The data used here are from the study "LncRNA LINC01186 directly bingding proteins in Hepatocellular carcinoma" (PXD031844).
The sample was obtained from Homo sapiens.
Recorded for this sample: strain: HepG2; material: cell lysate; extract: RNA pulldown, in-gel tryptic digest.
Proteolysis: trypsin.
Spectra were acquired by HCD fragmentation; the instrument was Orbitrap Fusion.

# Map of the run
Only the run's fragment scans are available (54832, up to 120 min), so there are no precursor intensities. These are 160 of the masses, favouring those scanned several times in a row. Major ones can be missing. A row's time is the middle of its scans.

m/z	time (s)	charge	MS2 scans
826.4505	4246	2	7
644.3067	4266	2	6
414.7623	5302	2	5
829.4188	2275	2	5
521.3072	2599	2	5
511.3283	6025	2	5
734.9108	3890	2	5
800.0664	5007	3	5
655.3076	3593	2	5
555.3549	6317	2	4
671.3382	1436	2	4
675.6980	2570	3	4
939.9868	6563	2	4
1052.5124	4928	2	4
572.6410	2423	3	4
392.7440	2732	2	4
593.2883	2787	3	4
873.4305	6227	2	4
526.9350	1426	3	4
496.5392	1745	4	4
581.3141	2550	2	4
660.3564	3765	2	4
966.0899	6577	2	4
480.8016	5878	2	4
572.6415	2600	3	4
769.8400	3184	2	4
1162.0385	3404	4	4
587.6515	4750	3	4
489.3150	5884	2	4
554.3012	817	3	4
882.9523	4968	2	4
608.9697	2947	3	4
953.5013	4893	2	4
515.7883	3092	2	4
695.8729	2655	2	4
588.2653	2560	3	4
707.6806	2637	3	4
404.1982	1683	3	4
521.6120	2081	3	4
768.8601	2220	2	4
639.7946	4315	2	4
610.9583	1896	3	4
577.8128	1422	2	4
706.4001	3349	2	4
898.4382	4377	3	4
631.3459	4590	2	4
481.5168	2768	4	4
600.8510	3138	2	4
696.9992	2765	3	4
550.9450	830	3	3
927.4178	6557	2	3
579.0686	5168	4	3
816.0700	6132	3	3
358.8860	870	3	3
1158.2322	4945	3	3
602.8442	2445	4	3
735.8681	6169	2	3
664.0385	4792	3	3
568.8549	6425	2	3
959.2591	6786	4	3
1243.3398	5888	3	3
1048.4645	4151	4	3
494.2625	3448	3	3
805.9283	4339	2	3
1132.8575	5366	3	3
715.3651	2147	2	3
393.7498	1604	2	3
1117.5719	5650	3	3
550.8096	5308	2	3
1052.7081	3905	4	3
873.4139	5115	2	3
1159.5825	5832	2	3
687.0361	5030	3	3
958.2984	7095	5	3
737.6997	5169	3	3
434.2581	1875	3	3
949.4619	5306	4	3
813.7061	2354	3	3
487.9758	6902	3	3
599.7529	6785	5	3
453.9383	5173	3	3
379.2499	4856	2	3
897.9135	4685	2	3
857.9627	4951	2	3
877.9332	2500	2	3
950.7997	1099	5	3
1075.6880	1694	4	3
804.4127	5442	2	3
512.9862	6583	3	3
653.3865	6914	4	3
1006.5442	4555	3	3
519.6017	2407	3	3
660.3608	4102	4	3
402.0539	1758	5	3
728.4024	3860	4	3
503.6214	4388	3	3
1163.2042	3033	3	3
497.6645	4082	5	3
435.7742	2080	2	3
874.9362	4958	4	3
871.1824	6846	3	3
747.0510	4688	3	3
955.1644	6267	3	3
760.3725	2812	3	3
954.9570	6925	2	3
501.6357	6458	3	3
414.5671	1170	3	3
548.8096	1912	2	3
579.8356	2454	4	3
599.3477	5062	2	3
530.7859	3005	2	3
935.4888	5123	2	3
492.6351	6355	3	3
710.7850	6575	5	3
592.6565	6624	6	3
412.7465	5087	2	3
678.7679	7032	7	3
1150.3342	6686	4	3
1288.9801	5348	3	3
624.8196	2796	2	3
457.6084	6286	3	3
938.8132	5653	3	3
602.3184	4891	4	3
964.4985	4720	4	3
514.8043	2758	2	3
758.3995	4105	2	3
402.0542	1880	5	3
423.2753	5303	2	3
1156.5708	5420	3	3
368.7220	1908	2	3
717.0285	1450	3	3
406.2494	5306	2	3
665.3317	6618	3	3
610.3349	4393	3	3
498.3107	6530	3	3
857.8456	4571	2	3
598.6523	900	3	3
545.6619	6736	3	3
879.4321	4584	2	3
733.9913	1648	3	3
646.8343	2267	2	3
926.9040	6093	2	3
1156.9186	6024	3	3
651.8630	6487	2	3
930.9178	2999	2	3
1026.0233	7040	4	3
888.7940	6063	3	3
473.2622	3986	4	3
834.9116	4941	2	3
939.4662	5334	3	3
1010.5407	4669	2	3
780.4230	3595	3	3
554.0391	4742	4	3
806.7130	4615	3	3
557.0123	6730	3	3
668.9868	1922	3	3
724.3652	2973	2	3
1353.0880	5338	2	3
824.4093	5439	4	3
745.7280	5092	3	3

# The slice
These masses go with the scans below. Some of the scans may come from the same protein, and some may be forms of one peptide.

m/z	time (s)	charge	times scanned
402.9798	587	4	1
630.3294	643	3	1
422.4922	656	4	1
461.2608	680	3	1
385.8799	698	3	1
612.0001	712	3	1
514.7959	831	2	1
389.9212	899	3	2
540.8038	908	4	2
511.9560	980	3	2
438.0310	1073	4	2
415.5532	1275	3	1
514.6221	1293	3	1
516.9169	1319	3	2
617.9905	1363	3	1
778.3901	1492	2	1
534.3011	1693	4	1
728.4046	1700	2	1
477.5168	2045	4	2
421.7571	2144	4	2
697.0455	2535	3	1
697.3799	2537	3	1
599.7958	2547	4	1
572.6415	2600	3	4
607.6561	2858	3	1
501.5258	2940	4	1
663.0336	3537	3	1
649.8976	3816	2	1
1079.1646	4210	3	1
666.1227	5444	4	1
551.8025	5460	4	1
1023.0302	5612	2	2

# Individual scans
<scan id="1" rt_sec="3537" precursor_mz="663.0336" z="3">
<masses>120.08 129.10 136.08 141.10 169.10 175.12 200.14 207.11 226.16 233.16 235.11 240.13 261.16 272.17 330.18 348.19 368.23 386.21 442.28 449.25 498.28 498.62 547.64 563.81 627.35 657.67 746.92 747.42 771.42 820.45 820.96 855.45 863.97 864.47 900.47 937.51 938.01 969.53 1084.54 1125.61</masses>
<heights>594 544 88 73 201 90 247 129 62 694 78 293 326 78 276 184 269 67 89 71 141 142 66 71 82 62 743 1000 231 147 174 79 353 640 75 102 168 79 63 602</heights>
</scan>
Hits:
1. LFSFPAAKPKEPTMVAPR: 99%
What each peak is:
- imm(F), 120.08
- internal PA-CO, 141.10
- internal PA, 169.10
- y1+, 175.12
- internal AK, 200.14
- internal FS-CO, 207.11
- internal KP, 226.16
- a2+, 233.16
- internal FS, 235.11
- internal PAA, 240.13
- b2+, 261.16
- y2+, 272.17
- b3-H2O+, 330.18
- b3+, 348.19
- internal PAAK, 368.23
- y7++, 386.21
- y4+, 442.28
- y11++, 627.35
- y14++, 746.92
- y14++ M+1, 747.42
- y7+, 771.42
- y15++, 820.45
- y15++ M+1, 820.96
- y16-NH3++, 855.45
- y16++, 863.97
- y16++ M+1, 864.47
- y8+, 900.47
- y17++, 937.51
- y17++ M+1, 938.01
- y10+, 1125.61

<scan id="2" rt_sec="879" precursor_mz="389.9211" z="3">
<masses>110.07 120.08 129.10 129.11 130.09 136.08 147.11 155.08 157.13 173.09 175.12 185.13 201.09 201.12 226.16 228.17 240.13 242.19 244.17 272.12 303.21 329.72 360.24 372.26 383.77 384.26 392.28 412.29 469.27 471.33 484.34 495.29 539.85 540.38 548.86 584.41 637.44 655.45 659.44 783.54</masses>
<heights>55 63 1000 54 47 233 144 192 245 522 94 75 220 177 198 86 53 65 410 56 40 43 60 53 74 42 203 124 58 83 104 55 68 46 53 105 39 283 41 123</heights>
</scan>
Hits:
1. AEAIKALVKPK: 99%
What each peak is:
- y1-H2O+, 129.10
- y1-NH3+, 130.09
- y1+, 147.11
- internal AI-CO, 157.13
- a2+, 173.09
- internal AI, 185.13
- b2+, 201.09
- y2-H2O+, 226.16
- internal VK, 228.17
- internal IK, 242.19
- y2+, 244.17
- b3+, 272.12
- y3+, 372.26
- y7-NH3++, 383.77
- internal AIKA, 384.26
- y7++, 392.28
- internal KALV, 412.29
- y4+, 471.33
- y9++, 484.34
- b5-H2O+, 495.29
- y10-H2O++, 539.85
- y10++, 548.86
- y5+, 584.41
- y6+, 655.45
- y7+, 783.54

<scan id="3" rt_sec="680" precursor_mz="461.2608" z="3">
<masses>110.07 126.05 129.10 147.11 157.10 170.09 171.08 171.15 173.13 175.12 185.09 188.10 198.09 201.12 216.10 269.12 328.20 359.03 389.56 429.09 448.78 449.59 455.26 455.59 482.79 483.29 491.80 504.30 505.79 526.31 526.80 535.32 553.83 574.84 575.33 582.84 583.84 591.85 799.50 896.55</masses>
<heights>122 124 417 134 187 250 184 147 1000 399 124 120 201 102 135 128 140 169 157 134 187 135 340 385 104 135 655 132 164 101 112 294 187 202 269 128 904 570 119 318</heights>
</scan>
Hits:
1. QSPSPSTRPIRR: 90%
What each peak is:
- internal SP-CO, 157.10
- y1+, 175.12
- internal SP, 185.09
- a2+, 188.10
- b2-H2O+, 198.09
- b2+, 216.10
- y10+++, 389.56
- precursor-H2O+++, 455.26
- precursor-NH3+++, 455.59
- y8-H2O++, 482.79
- y8++, 491.80
- y9-H2O++, 526.31
- y9-NH3++, 526.80
- y9++, 535.32
- y10-H2O++, 574.84
- y10-NH3++, 575.33
- y10++, 583.84

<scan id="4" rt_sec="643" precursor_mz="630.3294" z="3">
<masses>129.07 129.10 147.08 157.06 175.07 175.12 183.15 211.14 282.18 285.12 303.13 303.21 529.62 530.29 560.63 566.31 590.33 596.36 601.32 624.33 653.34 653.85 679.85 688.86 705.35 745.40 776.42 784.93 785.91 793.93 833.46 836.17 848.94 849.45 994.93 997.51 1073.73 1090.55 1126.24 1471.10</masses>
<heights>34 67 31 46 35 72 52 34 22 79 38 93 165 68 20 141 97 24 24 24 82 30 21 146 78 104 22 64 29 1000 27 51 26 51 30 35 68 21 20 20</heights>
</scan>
Hits:
1. QSSVTQVTEQSPKVQSR: 60%
What each peak is:
- internal SS-CO, 147.08
- internal SS-H2O, 157.06
- internal SS, 175.07
- y1+, 175.12
- b3-H2O+, 285.12
- b3+, 303.13
- y14+++, 529.62
- precursor-H2O+++, 624.33
- y14-H2O++, 784.93
- y14++, 793.93
- b16-H2O++, 848.94
- b16-H2O++ M+1, 849.45

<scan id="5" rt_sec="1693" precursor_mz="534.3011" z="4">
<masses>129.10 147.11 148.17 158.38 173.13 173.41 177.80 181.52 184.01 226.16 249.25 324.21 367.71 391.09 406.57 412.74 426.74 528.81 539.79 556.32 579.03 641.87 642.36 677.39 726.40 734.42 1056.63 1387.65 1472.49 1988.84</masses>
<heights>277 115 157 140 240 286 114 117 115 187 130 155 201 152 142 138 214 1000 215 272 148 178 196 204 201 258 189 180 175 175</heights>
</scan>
Hits:
1. AREAKQPAPEPPKPYSLVR: 90%
What each peak is:
- internal PK, 226.16
- y6++, 367.71
- b8++, 426.74
- y9++, 528.81
- b10++, 539.79
- b5+, 556.32
- y11++, 641.87
- y12++, 677.39
- y6+, 734.42
- y9+, 1056.63

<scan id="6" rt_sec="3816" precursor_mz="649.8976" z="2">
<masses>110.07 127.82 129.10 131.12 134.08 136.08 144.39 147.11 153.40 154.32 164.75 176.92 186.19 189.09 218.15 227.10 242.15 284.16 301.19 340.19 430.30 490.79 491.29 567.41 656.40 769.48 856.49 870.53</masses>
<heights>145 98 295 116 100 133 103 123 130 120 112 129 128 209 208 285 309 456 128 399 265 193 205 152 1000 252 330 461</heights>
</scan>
Hits: no reliable match

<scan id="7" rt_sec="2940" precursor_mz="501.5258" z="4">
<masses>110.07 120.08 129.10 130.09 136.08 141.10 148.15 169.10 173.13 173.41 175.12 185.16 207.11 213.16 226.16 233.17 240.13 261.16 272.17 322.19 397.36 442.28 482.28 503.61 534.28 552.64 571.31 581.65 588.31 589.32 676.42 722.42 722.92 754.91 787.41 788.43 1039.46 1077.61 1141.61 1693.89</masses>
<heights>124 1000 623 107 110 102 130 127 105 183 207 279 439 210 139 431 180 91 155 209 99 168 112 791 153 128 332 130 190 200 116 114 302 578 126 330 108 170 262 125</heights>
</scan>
Against scan 1, the neutral mass is about 16.00 Da heavier. Shared peaks include that scan's b2+, y1+, y2+ and y4+. Shifted by that mass, divided by the ion's charge: that scan's y7+ to 787.41, y10+ to 1141.61, y14++ to 754.91.
Hits:
1. LFSFPAAKPKEPTM(+15.99)VAPR: 99%
What each peak is:
- imm(F), 120.08
- internal PA-CO, 141.10
- internal PA, 169.10
- y1+, 175.12
- internal KP, 226.16
- a2+, 233.17
- internal PAA, 240.13
- b2+, 261.16
- y2+, 272.17
- y4+, 442.28
- y14+++, 503.61
- y15+++, 552.64
- y10++, 571.31
- y16+++, 581.65
- y5+, 589.32
- y14-CH4SO++, 722.92
- y14++, 754.91
- y7+, 787.41
- y10-CH4SO+, 1077.61
- y10+, 1141.61

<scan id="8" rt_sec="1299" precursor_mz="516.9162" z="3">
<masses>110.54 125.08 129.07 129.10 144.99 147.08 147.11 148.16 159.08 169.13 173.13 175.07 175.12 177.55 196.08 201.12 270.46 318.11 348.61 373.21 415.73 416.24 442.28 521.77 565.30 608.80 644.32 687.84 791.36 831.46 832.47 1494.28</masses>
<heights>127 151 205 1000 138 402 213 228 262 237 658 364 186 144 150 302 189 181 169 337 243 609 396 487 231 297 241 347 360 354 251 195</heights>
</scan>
Hits:
1. SSSASSPEMKDGLPR: 99%
What each peak is:
- a2+, 147.08
- b2+, 175.07
- y1+, 175.12
- y4+, 442.28
- y9++, 521.77
- y10++, 565.30
- y11++, 608.80
- y12++, 644.32
- y13++, 687.84

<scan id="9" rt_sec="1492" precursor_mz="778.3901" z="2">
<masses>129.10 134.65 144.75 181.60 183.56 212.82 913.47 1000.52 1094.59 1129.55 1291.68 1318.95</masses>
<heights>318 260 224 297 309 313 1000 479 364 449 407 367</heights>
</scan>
Hits:
1. AAVGQESPGGLEAGNAK: 60%
What each peak is:
- y1-H2O+, 129.10
- y10+, 913.47
- y11+, 1000.52
- y12+, 1129.55

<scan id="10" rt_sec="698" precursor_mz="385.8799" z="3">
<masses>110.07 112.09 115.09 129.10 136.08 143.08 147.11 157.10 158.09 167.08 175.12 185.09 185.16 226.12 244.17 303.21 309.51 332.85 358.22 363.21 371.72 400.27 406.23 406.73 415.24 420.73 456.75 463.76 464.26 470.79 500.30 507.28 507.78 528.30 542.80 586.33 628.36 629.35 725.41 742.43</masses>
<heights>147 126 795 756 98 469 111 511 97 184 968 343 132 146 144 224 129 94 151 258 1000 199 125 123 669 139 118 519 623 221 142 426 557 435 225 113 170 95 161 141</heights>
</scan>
Hits:
1. AASPSPQSVRR: 99%
What each peak is:
- imm(R-NH3), 112.09
- a2+, 115.09
- b2+, 143.08
- internal SP-CO, 157.10
- y1-NH3+, 158.09
- internal SP-H2O, 167.08
- y1+, 175.12
- internal SP, 185.09
- internal PQ, 226.12
- y8+++, 309.51
- y6-NH3++, 363.21
- y6++, 371.72
- y7-H2O++, 406.23
- y7-NH3++, 406.73
- y7++, 415.24
- y8++, 463.76
- y4-NH3+, 500.30
- y9++, 507.28
- y10++, 542.80
- y5-NH3+, 628.36
- y6-NH3+, 725.41
- y6+, 742.43

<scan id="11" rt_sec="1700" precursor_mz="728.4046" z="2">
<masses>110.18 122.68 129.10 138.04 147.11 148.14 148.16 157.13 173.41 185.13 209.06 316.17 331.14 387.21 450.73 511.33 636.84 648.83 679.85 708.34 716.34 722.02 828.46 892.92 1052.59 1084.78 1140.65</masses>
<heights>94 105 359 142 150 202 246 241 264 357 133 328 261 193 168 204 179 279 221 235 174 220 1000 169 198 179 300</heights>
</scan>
Hits:
1. AIMAQLPQEQKAK: 90%
What each peak is:
- y1-H2O+, 129.10
- y1+, 147.11
- a2+, 157.13
- b2+, 185.13
- b3+, 316.17
- internal MAQ, 331.14
- b4+, 387.21
- y7+, 828.46
- y9-NH3+, 1052.59
- y10+, 1140.65

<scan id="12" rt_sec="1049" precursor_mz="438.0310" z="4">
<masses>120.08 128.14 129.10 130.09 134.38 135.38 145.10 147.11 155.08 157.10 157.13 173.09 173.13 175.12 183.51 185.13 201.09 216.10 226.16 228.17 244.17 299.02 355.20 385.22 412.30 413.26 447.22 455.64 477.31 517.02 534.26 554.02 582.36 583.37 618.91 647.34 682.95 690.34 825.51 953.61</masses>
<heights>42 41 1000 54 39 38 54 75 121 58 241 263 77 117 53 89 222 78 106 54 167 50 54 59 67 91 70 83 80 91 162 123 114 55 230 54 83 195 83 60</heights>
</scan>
Relative to scan 2, the neutral mass is about 581.35 Da heavier. Recurring here: that scan's b2+, y1+ and y2+. Shifted by that mass, divided by the ion's charge: scan 2's y3+ to 953.61 (y8+ here), y7++ to 682.95 (y12++ here).
Hits:
1. AEAIKALVKPKEVKPK: 90%
What each peak is:
- y1-H2O+, 129.10
- y1-NH3+, 130.09
- y1+, 147.11
- a2+, 173.09
- b2+, 201.09
- y2-H2O+, 226.16
- y2+, 244.17
- internal PKE, 355.20
- y7++, 413.26
- y12+++, 455.64
- y8++, 477.31
- y5-H2O+, 582.36
- y11++, 618.91
- y12++, 682.95
- y7+, 825.51
- y8+, 953.61

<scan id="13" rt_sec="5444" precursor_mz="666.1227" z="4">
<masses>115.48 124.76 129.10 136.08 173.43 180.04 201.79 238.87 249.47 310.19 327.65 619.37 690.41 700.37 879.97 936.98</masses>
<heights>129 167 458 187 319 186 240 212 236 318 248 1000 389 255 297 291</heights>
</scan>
Hits:
1. ELKELVKELSSSTQGELVAPLHPR at M+1: 60%
What each peak is:
- y5++, 310.19
- y5+, 619.37
- y6+, 690.41
- b16++, 879.97

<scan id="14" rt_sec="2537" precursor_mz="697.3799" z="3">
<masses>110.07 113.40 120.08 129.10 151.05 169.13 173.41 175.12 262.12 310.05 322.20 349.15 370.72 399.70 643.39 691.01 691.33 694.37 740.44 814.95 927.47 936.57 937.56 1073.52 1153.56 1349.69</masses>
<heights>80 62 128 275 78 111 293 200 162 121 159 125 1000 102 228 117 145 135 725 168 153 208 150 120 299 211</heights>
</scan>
Hits:
1. FNSLPRPDPEPVPPVGSKR at M+1: 90%
What each peak is:
- imm(F), 120.08
- y1+, 175.12
- b2+, 262.12
- y6++, 322.20
- b3+, 349.15
- y7++, 370.72
- y6+, 643.39
- y7+, 740.44
- b8+, 927.47
- y9+, 936.57
- b10+, 1153.56
- b12+, 1349.69

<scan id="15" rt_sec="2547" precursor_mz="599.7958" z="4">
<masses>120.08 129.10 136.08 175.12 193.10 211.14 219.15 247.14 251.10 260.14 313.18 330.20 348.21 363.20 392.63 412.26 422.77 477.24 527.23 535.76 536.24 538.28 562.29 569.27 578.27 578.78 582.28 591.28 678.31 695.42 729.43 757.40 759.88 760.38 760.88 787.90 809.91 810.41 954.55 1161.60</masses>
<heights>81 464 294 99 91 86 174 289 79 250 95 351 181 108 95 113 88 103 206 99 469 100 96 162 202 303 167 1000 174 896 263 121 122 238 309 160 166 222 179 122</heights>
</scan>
Hits:
1. MIRAESGPDLRYEVTSGGGGTSR: 90%
What each peak is:
- imm(Y), 136.08
- y1+, 175.12
- y3+, 363.20
- y5+, 477.24
- b10++, 535.76
- y7+, 591.28
- y8+, 678.31
- b13++, 759.88

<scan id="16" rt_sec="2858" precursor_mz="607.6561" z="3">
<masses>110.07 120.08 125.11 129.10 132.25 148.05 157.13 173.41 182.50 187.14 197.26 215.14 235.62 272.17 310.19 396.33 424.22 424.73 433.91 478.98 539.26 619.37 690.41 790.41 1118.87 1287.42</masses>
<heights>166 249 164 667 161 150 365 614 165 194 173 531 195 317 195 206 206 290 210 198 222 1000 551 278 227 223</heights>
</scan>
Hits:
1. ELSSSTQGELVAPLHPR: 60%
What each peak is:
- imm(H), 110.07
- a2+, 215.14
- y2+, 272.17
- y5++, 310.19
- y5+, 619.37
- y6+, 690.41

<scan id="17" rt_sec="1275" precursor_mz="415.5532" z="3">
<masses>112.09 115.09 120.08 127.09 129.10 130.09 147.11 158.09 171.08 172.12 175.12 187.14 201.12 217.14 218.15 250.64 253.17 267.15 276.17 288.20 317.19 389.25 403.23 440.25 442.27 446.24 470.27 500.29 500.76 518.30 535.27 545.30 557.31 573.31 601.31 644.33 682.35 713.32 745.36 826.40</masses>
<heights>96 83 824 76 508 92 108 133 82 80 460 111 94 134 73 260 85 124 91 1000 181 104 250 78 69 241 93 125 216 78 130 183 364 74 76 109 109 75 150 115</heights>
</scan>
Hits:
1. MIRAESGPDLR: 99%
What each peak is:
- imm(R-NH3), 112.09
- y1-NH3+, 158.09
- y1+, 175.12
- b3++, 201.12
- a2+, 217.14
- y4++, 250.64
- y2+, 288.20
- y3+, 403.23
- internal IRAE, 470.27
- y4+, 500.29
- y9++, 500.76
- y5+, 557.31
- a5+, 573.31
- b5+, 601.31
- y6+, 644.33
- b7+, 745.36
- y8-H2O+, 826.40

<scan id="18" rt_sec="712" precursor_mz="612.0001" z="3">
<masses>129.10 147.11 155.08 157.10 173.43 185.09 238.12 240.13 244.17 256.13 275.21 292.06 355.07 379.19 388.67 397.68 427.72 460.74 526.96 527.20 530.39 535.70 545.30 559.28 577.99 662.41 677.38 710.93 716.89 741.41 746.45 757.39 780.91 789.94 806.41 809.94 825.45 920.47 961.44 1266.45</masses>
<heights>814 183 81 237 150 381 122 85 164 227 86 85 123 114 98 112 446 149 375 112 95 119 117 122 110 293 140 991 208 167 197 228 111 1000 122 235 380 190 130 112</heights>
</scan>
Hits:
1. SPAPGAPTRSPSTPAKSPK: 90%
What each peak is:
- y1-H2O+, 129.10
- y1+, 147.11
- a2+, 157.10
- b2+, 185.09
- b3-H2O+, 238.12
- y2+, 244.17
- b3+, 256.13
- y16+++, 526.96
- y13++, 677.38
- y15++, 741.41
- y16++, 789.94
- y17++, 825.45

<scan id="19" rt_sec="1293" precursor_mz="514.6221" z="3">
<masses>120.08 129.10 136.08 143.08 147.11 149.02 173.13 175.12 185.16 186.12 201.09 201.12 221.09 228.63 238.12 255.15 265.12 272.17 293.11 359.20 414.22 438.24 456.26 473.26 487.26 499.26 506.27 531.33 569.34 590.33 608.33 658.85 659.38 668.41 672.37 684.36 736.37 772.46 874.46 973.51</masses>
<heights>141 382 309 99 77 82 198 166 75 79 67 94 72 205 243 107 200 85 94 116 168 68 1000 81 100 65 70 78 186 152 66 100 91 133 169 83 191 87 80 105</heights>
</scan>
Hits:
1. GKKTQMAEVLPSPR: 99%
What each peak is:
- y1+, 175.12
- b2+, 186.12
- internal AE, 201.09
- y4++, 228.63
- y2-NH3+, 255.15
- y2+, 272.17
- y3+, 359.20
- y4-H2O+, 438.24
- y4+, 456.26
- b9++, 487.26
- y5+, 569.34
- y6+, 668.41
- b8+, 874.46
- b9+, 973.51

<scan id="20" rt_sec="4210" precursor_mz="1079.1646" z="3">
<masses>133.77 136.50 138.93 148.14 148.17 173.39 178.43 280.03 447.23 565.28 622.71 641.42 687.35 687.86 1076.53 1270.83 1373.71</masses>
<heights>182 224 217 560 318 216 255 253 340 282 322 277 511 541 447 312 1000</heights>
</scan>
Hits:
1. SGMSPEQSRFQSDSSSYPTVDSNSLLGQSR at M+1: 60%
What each peak is:
- y4+, 447.23
- y13++, 687.35
- y13++ M+1, 687.86
- y10+, 1076.53
- y13+, 1373.71

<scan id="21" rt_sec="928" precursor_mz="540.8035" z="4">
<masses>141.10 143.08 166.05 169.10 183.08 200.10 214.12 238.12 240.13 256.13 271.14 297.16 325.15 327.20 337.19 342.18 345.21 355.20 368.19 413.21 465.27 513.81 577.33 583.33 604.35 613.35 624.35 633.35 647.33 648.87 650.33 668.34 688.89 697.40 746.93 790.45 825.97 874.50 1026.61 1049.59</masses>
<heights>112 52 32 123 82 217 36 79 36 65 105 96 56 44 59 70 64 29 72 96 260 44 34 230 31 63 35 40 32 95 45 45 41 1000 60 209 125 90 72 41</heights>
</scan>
Hits:
1. AQAAAPASVPAQAPKRTQAPTK: 99%
What each peak is:
- internal AP-CO, 141.10
- internal AA, 143.08
- internal AP, 169.10
- b2-NH3+, 183.08
- b2+, 200.10
- internal AAA, 214.12
- internal PAS-H2O, 238.12
- internal AAP, 240.13
- internal PAS, 256.13
- b3+, 271.14
- internal PAQ, 297.16
- b4-NH3+, 325.15
- y3-H2O+, 327.20
- b4+, 342.18
- y3+, 345.21
- internal PASV, 355.20
- internal PAQA, 368.19
- b5+, 413.21
- y13+++, 465.27
- y9++, 513.81
- y17+++, 583.33
- y11-H2O++, 604.35
- y11++, 613.35
- y12++, 648.87
- b8-H2O+, 650.33
- b8+, 668.34
- y13-NH3++, 688.89
- y13++, 697.40
- y14++, 746.93
- y15++, 790.45
- y16++, 825.97
- y17++, 874.50
- y9+, 1026.61

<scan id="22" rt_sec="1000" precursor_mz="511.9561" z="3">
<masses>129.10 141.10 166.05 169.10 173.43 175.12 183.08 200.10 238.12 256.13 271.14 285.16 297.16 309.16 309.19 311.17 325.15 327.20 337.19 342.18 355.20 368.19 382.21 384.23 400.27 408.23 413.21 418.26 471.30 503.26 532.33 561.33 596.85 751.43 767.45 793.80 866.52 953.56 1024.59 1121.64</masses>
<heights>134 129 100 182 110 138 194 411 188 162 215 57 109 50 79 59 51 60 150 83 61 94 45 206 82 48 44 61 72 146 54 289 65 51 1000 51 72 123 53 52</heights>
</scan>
Compared with scan 21, this peptide measures about 626.34 Da lighter. Shared peaks include scan 21's b2+, b3+, b4+ and b5+. Shifted by that mass, divided by the ion's charge: that scan's y9+ to 400.27 (y3+ here), y13++ to 384.23 (y7++ here), y17++ to 561.33 (y11++ here).
Hits:
1. AQAAAPASVPAQAPKR: 99%
What each peak is:
- internal AP-CO, 141.10
- internal AP, 169.10
- y1+, 175.12
- b2-NH3+, 183.08
- b2+, 200.10
- internal PAS-H2O, 238.12
- internal PAS, 256.13
- b3+, 271.14
- internal PAQ, 297.16
- internal AAAP, 311.17
- b4-NH3+, 325.15
- b4+, 342.18
- internal PASV, 355.20
- internal PAQA, 368.19
- y7++, 384.23
- y3+, 400.27
- b5+, 413.21
- y4+, 471.30
- y11++, 561.33
- y12++, 596.85
- y7+, 767.45
- y8+, 866.52
- y9+, 953.56
- y10+, 1024.59
- y11+, 1121.64

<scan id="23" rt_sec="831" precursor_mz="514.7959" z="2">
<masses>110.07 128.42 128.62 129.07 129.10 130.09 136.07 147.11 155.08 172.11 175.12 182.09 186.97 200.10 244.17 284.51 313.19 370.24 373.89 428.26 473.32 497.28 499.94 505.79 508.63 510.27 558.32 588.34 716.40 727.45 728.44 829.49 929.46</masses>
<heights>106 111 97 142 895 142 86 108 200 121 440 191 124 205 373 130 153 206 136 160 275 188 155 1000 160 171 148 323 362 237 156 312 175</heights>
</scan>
Hits:
1. GAAIQDGRLK: 99%
What each peak is:
- b2+, 129.07
- y1-H2O+, 129.10
- y1-NH3+, 130.09
- y1+, 147.11
- a3+, 172.11
- b3-H2O+, 182.09
- b3+, 200.10
- b4+, 313.19
- y4+, 473.32
- precursor-H2O++, 505.79
- y5+, 588.34
- y6+, 716.40
- y7+, 829.49

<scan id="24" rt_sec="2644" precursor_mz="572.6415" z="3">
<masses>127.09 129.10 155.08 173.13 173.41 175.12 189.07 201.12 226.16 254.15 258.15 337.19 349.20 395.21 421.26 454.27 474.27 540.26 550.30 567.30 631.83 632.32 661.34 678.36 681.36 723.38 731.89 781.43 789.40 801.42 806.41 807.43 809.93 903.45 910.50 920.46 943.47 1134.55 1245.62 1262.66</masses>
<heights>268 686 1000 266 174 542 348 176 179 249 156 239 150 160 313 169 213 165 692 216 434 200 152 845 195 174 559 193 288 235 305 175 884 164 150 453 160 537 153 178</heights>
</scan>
Hits:
1. PGVTVKDVNQQEFVR: 99%
What each peak is:
- a2+, 127.09
- b2+, 155.08
- internal VT-CO, 173.13
- y1+, 175.12
- internal VT, 201.12
- a3+, 226.16
- b3+, 254.15
- internal GVT, 258.15
- b4-H2O+, 337.19
- b7++, 349.20
- y3+, 421.26
- b5+, 454.27
- y4+, 550.30
- y10++, 631.83
- y5-NH3+, 661.34
- y5+, 678.36
- y11++, 681.36
- y12-NH3++, 723.38
- y12++, 731.89
- y13++, 781.43
- y6-NH3+, 789.40
- y14-NH3++, 801.42
- y6+, 806.41
- y14++, 809.93
- y7-NH3+, 903.45
- b9+, 910.50
- y7+, 920.46
- y9+, 1134.55
- y10-NH3+, 1245.62
- y10+, 1262.66

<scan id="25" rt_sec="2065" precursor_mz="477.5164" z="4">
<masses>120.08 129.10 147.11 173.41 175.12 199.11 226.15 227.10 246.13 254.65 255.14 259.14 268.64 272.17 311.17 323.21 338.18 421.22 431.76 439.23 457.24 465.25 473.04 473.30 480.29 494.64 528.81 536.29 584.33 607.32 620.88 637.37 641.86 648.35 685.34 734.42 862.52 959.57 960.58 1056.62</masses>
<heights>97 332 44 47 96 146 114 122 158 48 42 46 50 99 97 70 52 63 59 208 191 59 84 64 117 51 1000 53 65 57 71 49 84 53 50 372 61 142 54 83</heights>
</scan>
Compared with scan 5, the neutral mass is about 227.14 Da lighter. Shared peaks include that scan's y6+, y9+, y9++ and y11++.
Hits:
1. EAKQPAPEPPKPYSLVR: 99%
What each peak is:
- y1+, 175.12
- internal PE-CO, 199.11
- internal PK, 226.15
- internal PE, 227.10
- b5-H2O++, 268.64
- b3-H2O+, 311.17
- internal PPK, 323.21
- y7++, 431.76
- b4-H2O+, 439.23
- b4+, 457.24
- y8++, 480.29
- y9++, 528.81
- b5-H2O+, 536.29
- y10-H2O++, 584.33
- b6-H2O+, 607.32
- y5+, 637.37
- y11++, 641.86
- y6+, 734.42
- y7+, 862.52
- y8+, 959.57
- y9+, 1056.62

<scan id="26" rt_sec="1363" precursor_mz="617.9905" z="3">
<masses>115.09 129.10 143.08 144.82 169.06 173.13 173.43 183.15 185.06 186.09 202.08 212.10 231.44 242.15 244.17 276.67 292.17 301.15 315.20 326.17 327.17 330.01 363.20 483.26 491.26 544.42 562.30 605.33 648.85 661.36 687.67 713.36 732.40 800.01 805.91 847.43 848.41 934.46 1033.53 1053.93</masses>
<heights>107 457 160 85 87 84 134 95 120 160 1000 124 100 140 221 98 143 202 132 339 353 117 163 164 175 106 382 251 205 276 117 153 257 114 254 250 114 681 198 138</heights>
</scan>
Hits:
1. AAVGQESPGGLEAGNAKAPK: 90%
What each peak is:
- a2+, 115.09
- y1-H2O+, 129.10
- b2+, 143.08
- b3+, 242.15
- y2+, 244.17
- y3+, 315.20
- y13++, 605.33
- y14++, 648.85
- y15++, 713.36
- y17++, 805.91

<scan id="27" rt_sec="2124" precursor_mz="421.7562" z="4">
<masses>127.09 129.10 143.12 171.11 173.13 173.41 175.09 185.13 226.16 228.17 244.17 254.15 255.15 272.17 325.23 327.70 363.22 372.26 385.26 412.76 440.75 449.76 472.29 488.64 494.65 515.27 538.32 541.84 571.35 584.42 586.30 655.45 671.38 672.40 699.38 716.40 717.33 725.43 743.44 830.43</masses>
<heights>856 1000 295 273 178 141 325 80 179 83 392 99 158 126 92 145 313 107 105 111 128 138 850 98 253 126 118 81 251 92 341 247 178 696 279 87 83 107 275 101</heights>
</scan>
Compared with scan 2, this peptide measures about 516.25 Da heavier. Recurring here: that scan's y2+, y3+, y5+ and y6+. Moved by the same mass: that scan's b2+ to 717.33 (b7+ here).
Hits:
1. AMSARAEAIKALVKPK: 90%
What each peak is:
- y1-H2O+, 129.10
- a2+, 175.09
- y2-H2O+, 226.16
- y2+, 244.17
- y3+, 372.26
- y14+++, 494.65
- y15+++, 538.32
- y5+, 584.42
- y6+, 655.45
- b7+, 717.33
Probable co-eluting peptide: VATVSLPR (2+, m/z 421.76): b2+ 171.11, y3+ 385.26, y4+ 472.29, y5+ 571.35, y6+ 672.40, y7+ 743.44

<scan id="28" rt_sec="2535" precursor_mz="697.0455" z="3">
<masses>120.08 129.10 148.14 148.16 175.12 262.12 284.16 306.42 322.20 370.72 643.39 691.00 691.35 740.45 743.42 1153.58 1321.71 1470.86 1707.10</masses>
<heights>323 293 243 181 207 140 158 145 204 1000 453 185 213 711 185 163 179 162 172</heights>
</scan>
Hits:
1. FNSLPRPDPEPVPPVGSKR: 90%
What each peak is:
- imm(F), 120.08
- y1+, 175.12
- b2+, 262.12
- y6++, 322.20
- y7++, 370.72
- y6+, 643.39
- y7+, 740.45
- b10+, 1153.58

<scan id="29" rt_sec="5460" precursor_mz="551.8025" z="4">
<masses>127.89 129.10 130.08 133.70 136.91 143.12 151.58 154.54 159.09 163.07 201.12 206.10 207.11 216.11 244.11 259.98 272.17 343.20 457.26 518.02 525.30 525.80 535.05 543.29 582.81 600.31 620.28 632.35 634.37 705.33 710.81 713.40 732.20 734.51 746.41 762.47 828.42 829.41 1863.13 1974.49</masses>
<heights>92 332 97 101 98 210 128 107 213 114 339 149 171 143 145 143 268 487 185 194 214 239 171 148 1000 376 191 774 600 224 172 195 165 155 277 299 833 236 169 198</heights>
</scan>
Hits:
1. GTRLDGLDLVDTWKSFKPR: 99%
What each peak is:
- imm(W), 159.09
- y2+, 272.17
- y8++, 525.30
- y8++ M+1, 525.80
- b5+, 543.29
- y9++, 582.81
- b6+, 600.31
- y10++, 632.35
- y5+, 634.37
- b7+, 713.40
- y12++, 746.41
- y6+, 762.47
- b8+, 828.42

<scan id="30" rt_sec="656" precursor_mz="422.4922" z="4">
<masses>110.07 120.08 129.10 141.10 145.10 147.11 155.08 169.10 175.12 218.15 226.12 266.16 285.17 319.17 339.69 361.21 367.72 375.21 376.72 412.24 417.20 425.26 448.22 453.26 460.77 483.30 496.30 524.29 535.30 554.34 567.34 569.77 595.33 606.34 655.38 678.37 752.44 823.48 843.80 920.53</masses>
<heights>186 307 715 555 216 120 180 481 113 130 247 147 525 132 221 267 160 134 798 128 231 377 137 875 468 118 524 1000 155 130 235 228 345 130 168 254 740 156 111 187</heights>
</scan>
Hits:
1. RGAPAAATAPAPTAHKAK: 99%
What each peak is:
- imm(H), 110.07
- y1-H2O+, 129.10
- internal AP-CO, 141.10
- y1+, 147.11
- internal AP, 169.10
- y2+, 218.15
- internal GAP, 226.12
- internal HK, 266.16
- b3+, 285.17
- b8-H2O++, 339.69
- y7-H2O++, 367.72
- b9-H2O++, 375.21
- y7++, 376.72
- y8++, 412.24
- a5+, 425.26
- b5+, 453.26
- y9++, 460.77
- y4+, 483.30
- a6+, 496.30
- b6+, 524.29
- internal PTAHK, 535.30
- y5+, 554.34
- a7+, 567.34
- b7+, 595.33
- internal PTAHKA, 606.34
- y6+, 655.38
- b8-H2O+, 678.37
- y7+, 752.44
- y8+, 823.48
- y9+, 920.53

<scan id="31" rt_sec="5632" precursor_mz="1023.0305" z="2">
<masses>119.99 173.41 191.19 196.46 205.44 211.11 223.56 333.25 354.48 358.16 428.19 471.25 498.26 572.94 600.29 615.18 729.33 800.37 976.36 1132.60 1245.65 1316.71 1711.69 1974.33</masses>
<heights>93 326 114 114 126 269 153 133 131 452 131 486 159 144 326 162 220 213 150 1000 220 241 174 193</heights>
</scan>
Hits:
1. (+42.01)-SVELEEALPVTTAEGMAKK: 90%
What each peak is:
- b2-H2O+, 211.11
- b3+, 358.16
- b4+, 471.25
- b5+, 600.29
- b6+, 729.33
- b7+, 800.37
- y11+, 1132.60
- y13+, 1316.71

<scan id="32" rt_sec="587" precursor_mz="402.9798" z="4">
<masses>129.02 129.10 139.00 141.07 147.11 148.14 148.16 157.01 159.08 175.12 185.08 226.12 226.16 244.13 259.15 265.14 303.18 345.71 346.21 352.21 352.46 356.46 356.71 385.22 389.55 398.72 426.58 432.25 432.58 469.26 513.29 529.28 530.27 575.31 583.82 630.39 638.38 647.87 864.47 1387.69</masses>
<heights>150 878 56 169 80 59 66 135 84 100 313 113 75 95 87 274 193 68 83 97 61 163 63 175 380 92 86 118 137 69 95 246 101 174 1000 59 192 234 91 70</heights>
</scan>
Hits:
1. ADKKPARGQKPEQR: 90%
What each peak is:
- a2+, 159.08
- y1+, 175.12
- internal KP, 226.16
- internal DK, 244.13
- y4++, 265.14
- y2+, 303.18
- y12++++, 356.46
- y12++++ M+1, 356.71
- y13++++, 385.22
- y10+++, 389.55
- precursor-NH3++++, 398.72
- y11+++, 432.25
- y11+++ M+1, 432.58
- y13+++, 513.29
- y4+, 529.28
- y10-NH3++, 575.31
- y10++, 583.82
- internal PARGQK, 638.38
- y11++, 647.87

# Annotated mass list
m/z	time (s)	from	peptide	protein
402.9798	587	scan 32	ADKKPARGQKPEQR	H1-10
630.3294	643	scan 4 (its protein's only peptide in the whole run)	QSSVTQVTEQSPKVQSR (uncertain)	ZNF638, if the peptide is right (rests on one peptide)
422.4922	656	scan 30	RGAPAAATAPAPTAHKAK	H1-10
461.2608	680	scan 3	QSPSPSTRPIRR	SRRM1
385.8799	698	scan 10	AASPSPQSVRR	SRRM1
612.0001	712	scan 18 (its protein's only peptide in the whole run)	SPAPGAPTRSPSTPAKSPK	MYBBP1A (rests on one peptide)
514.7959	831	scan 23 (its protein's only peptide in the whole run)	GAAIQDGRLK	PARD3 (rests on one peptide)
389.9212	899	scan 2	AEAIKALVKPK	RPL29
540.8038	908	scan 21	AQAAAPASVPAQAPKRTQAPTK	RPL29
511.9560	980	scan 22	AQAAAPASVPAQAPKR	RPL29
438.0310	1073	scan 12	AEAIKALVKPKEVKPK	RPL29
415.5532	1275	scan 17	MIRAESGPDLR	DSP
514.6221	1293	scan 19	GKKTQMAEVLPSPR	TOP2A
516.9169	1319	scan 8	SSSASSPEMKDGLPR	SRRM2
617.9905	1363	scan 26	AAVGQESPGGLEAGNAKAPK	PDS5A
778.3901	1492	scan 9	AAVGQESPGGLEAGNAK (uncertain)	PDS5A, if the peptide is right
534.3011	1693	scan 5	AREAKQPAPEPPKPYSLVR	SRRM2
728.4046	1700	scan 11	AIMAQLPQEQKAK	CTNNA1
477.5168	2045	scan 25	EAKQPAPEPPKPYSLVR	SRRM2
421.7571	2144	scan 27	AMSARAEAIKALVKPK	RPL29
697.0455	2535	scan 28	FNSLPRPDPEPVPPVGSKR	PLEKHG3
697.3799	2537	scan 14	FNSLPRPDPEPVPPVGSKR at M+1	PLEKHG3
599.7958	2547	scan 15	MIRAESGPDLRYEVTSGGGGTSR	DSP
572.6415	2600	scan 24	PGVTVKDVNQQEFVR	RPS19
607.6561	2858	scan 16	ELSSSTQGELVAPLHPR (uncertain)	PLEKHG3, if the peptide is right
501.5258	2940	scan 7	LFSFPAAKPKEPTM(+15.99)VAPR	INF2
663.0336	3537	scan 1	LFSFPAAKPKEPTMVAPR	INF2
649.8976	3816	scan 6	unassigned	-
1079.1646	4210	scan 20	SGMSPEQSRFQSDSSSYPTVDSNSLLGQSR at M+1 (uncertain)	SRRM2, if the peptide is right
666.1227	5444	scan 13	ELKELVKELSSSTQGELVAPLHPR at M+1 (uncertain)	PLEKHG3, if the peptide is right
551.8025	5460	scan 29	GTRLDGLDLVDTWKSFKPR	ALPL
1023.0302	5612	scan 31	(+42.01)-SVELEEALPVTTAEGMAKK	H1-10

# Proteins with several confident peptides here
- Scans 2, 12, 21, 22 and 27: 5 peptides of Large ribosomal subunit protein eL29 (RPL29, P47914). These scans cover residues 64-84 and 135-156 of its 159 residues.
- Scans 3 and 10: 2 peptides of Serine/arginine repetitive matrix protein 1 (SRRM1, Q8IYB3). These scans cover residues 712-723 and 736-746 of its 904 residues.
- Scans 5, 8 and 25: 3 peptides of Serine/arginine repetitive matrix protein 2 (SRRM2, Q9UQ35). These scans cover residues 157-175 and 1419-1433 of its 2752 residues. Scan 20 may belong here too.
- Scans 15 and 17: 2 peptides of Desmoplakin (DSP, P15924). These scans cover residues 17-39 of its 2871 residues.
- Scans 30, 31 and 32: 3 peptides of Histone H1.10 (H1-10, Q92522). These scans cover residues 2-20, 128-145 and 157-170 of its 213 residues.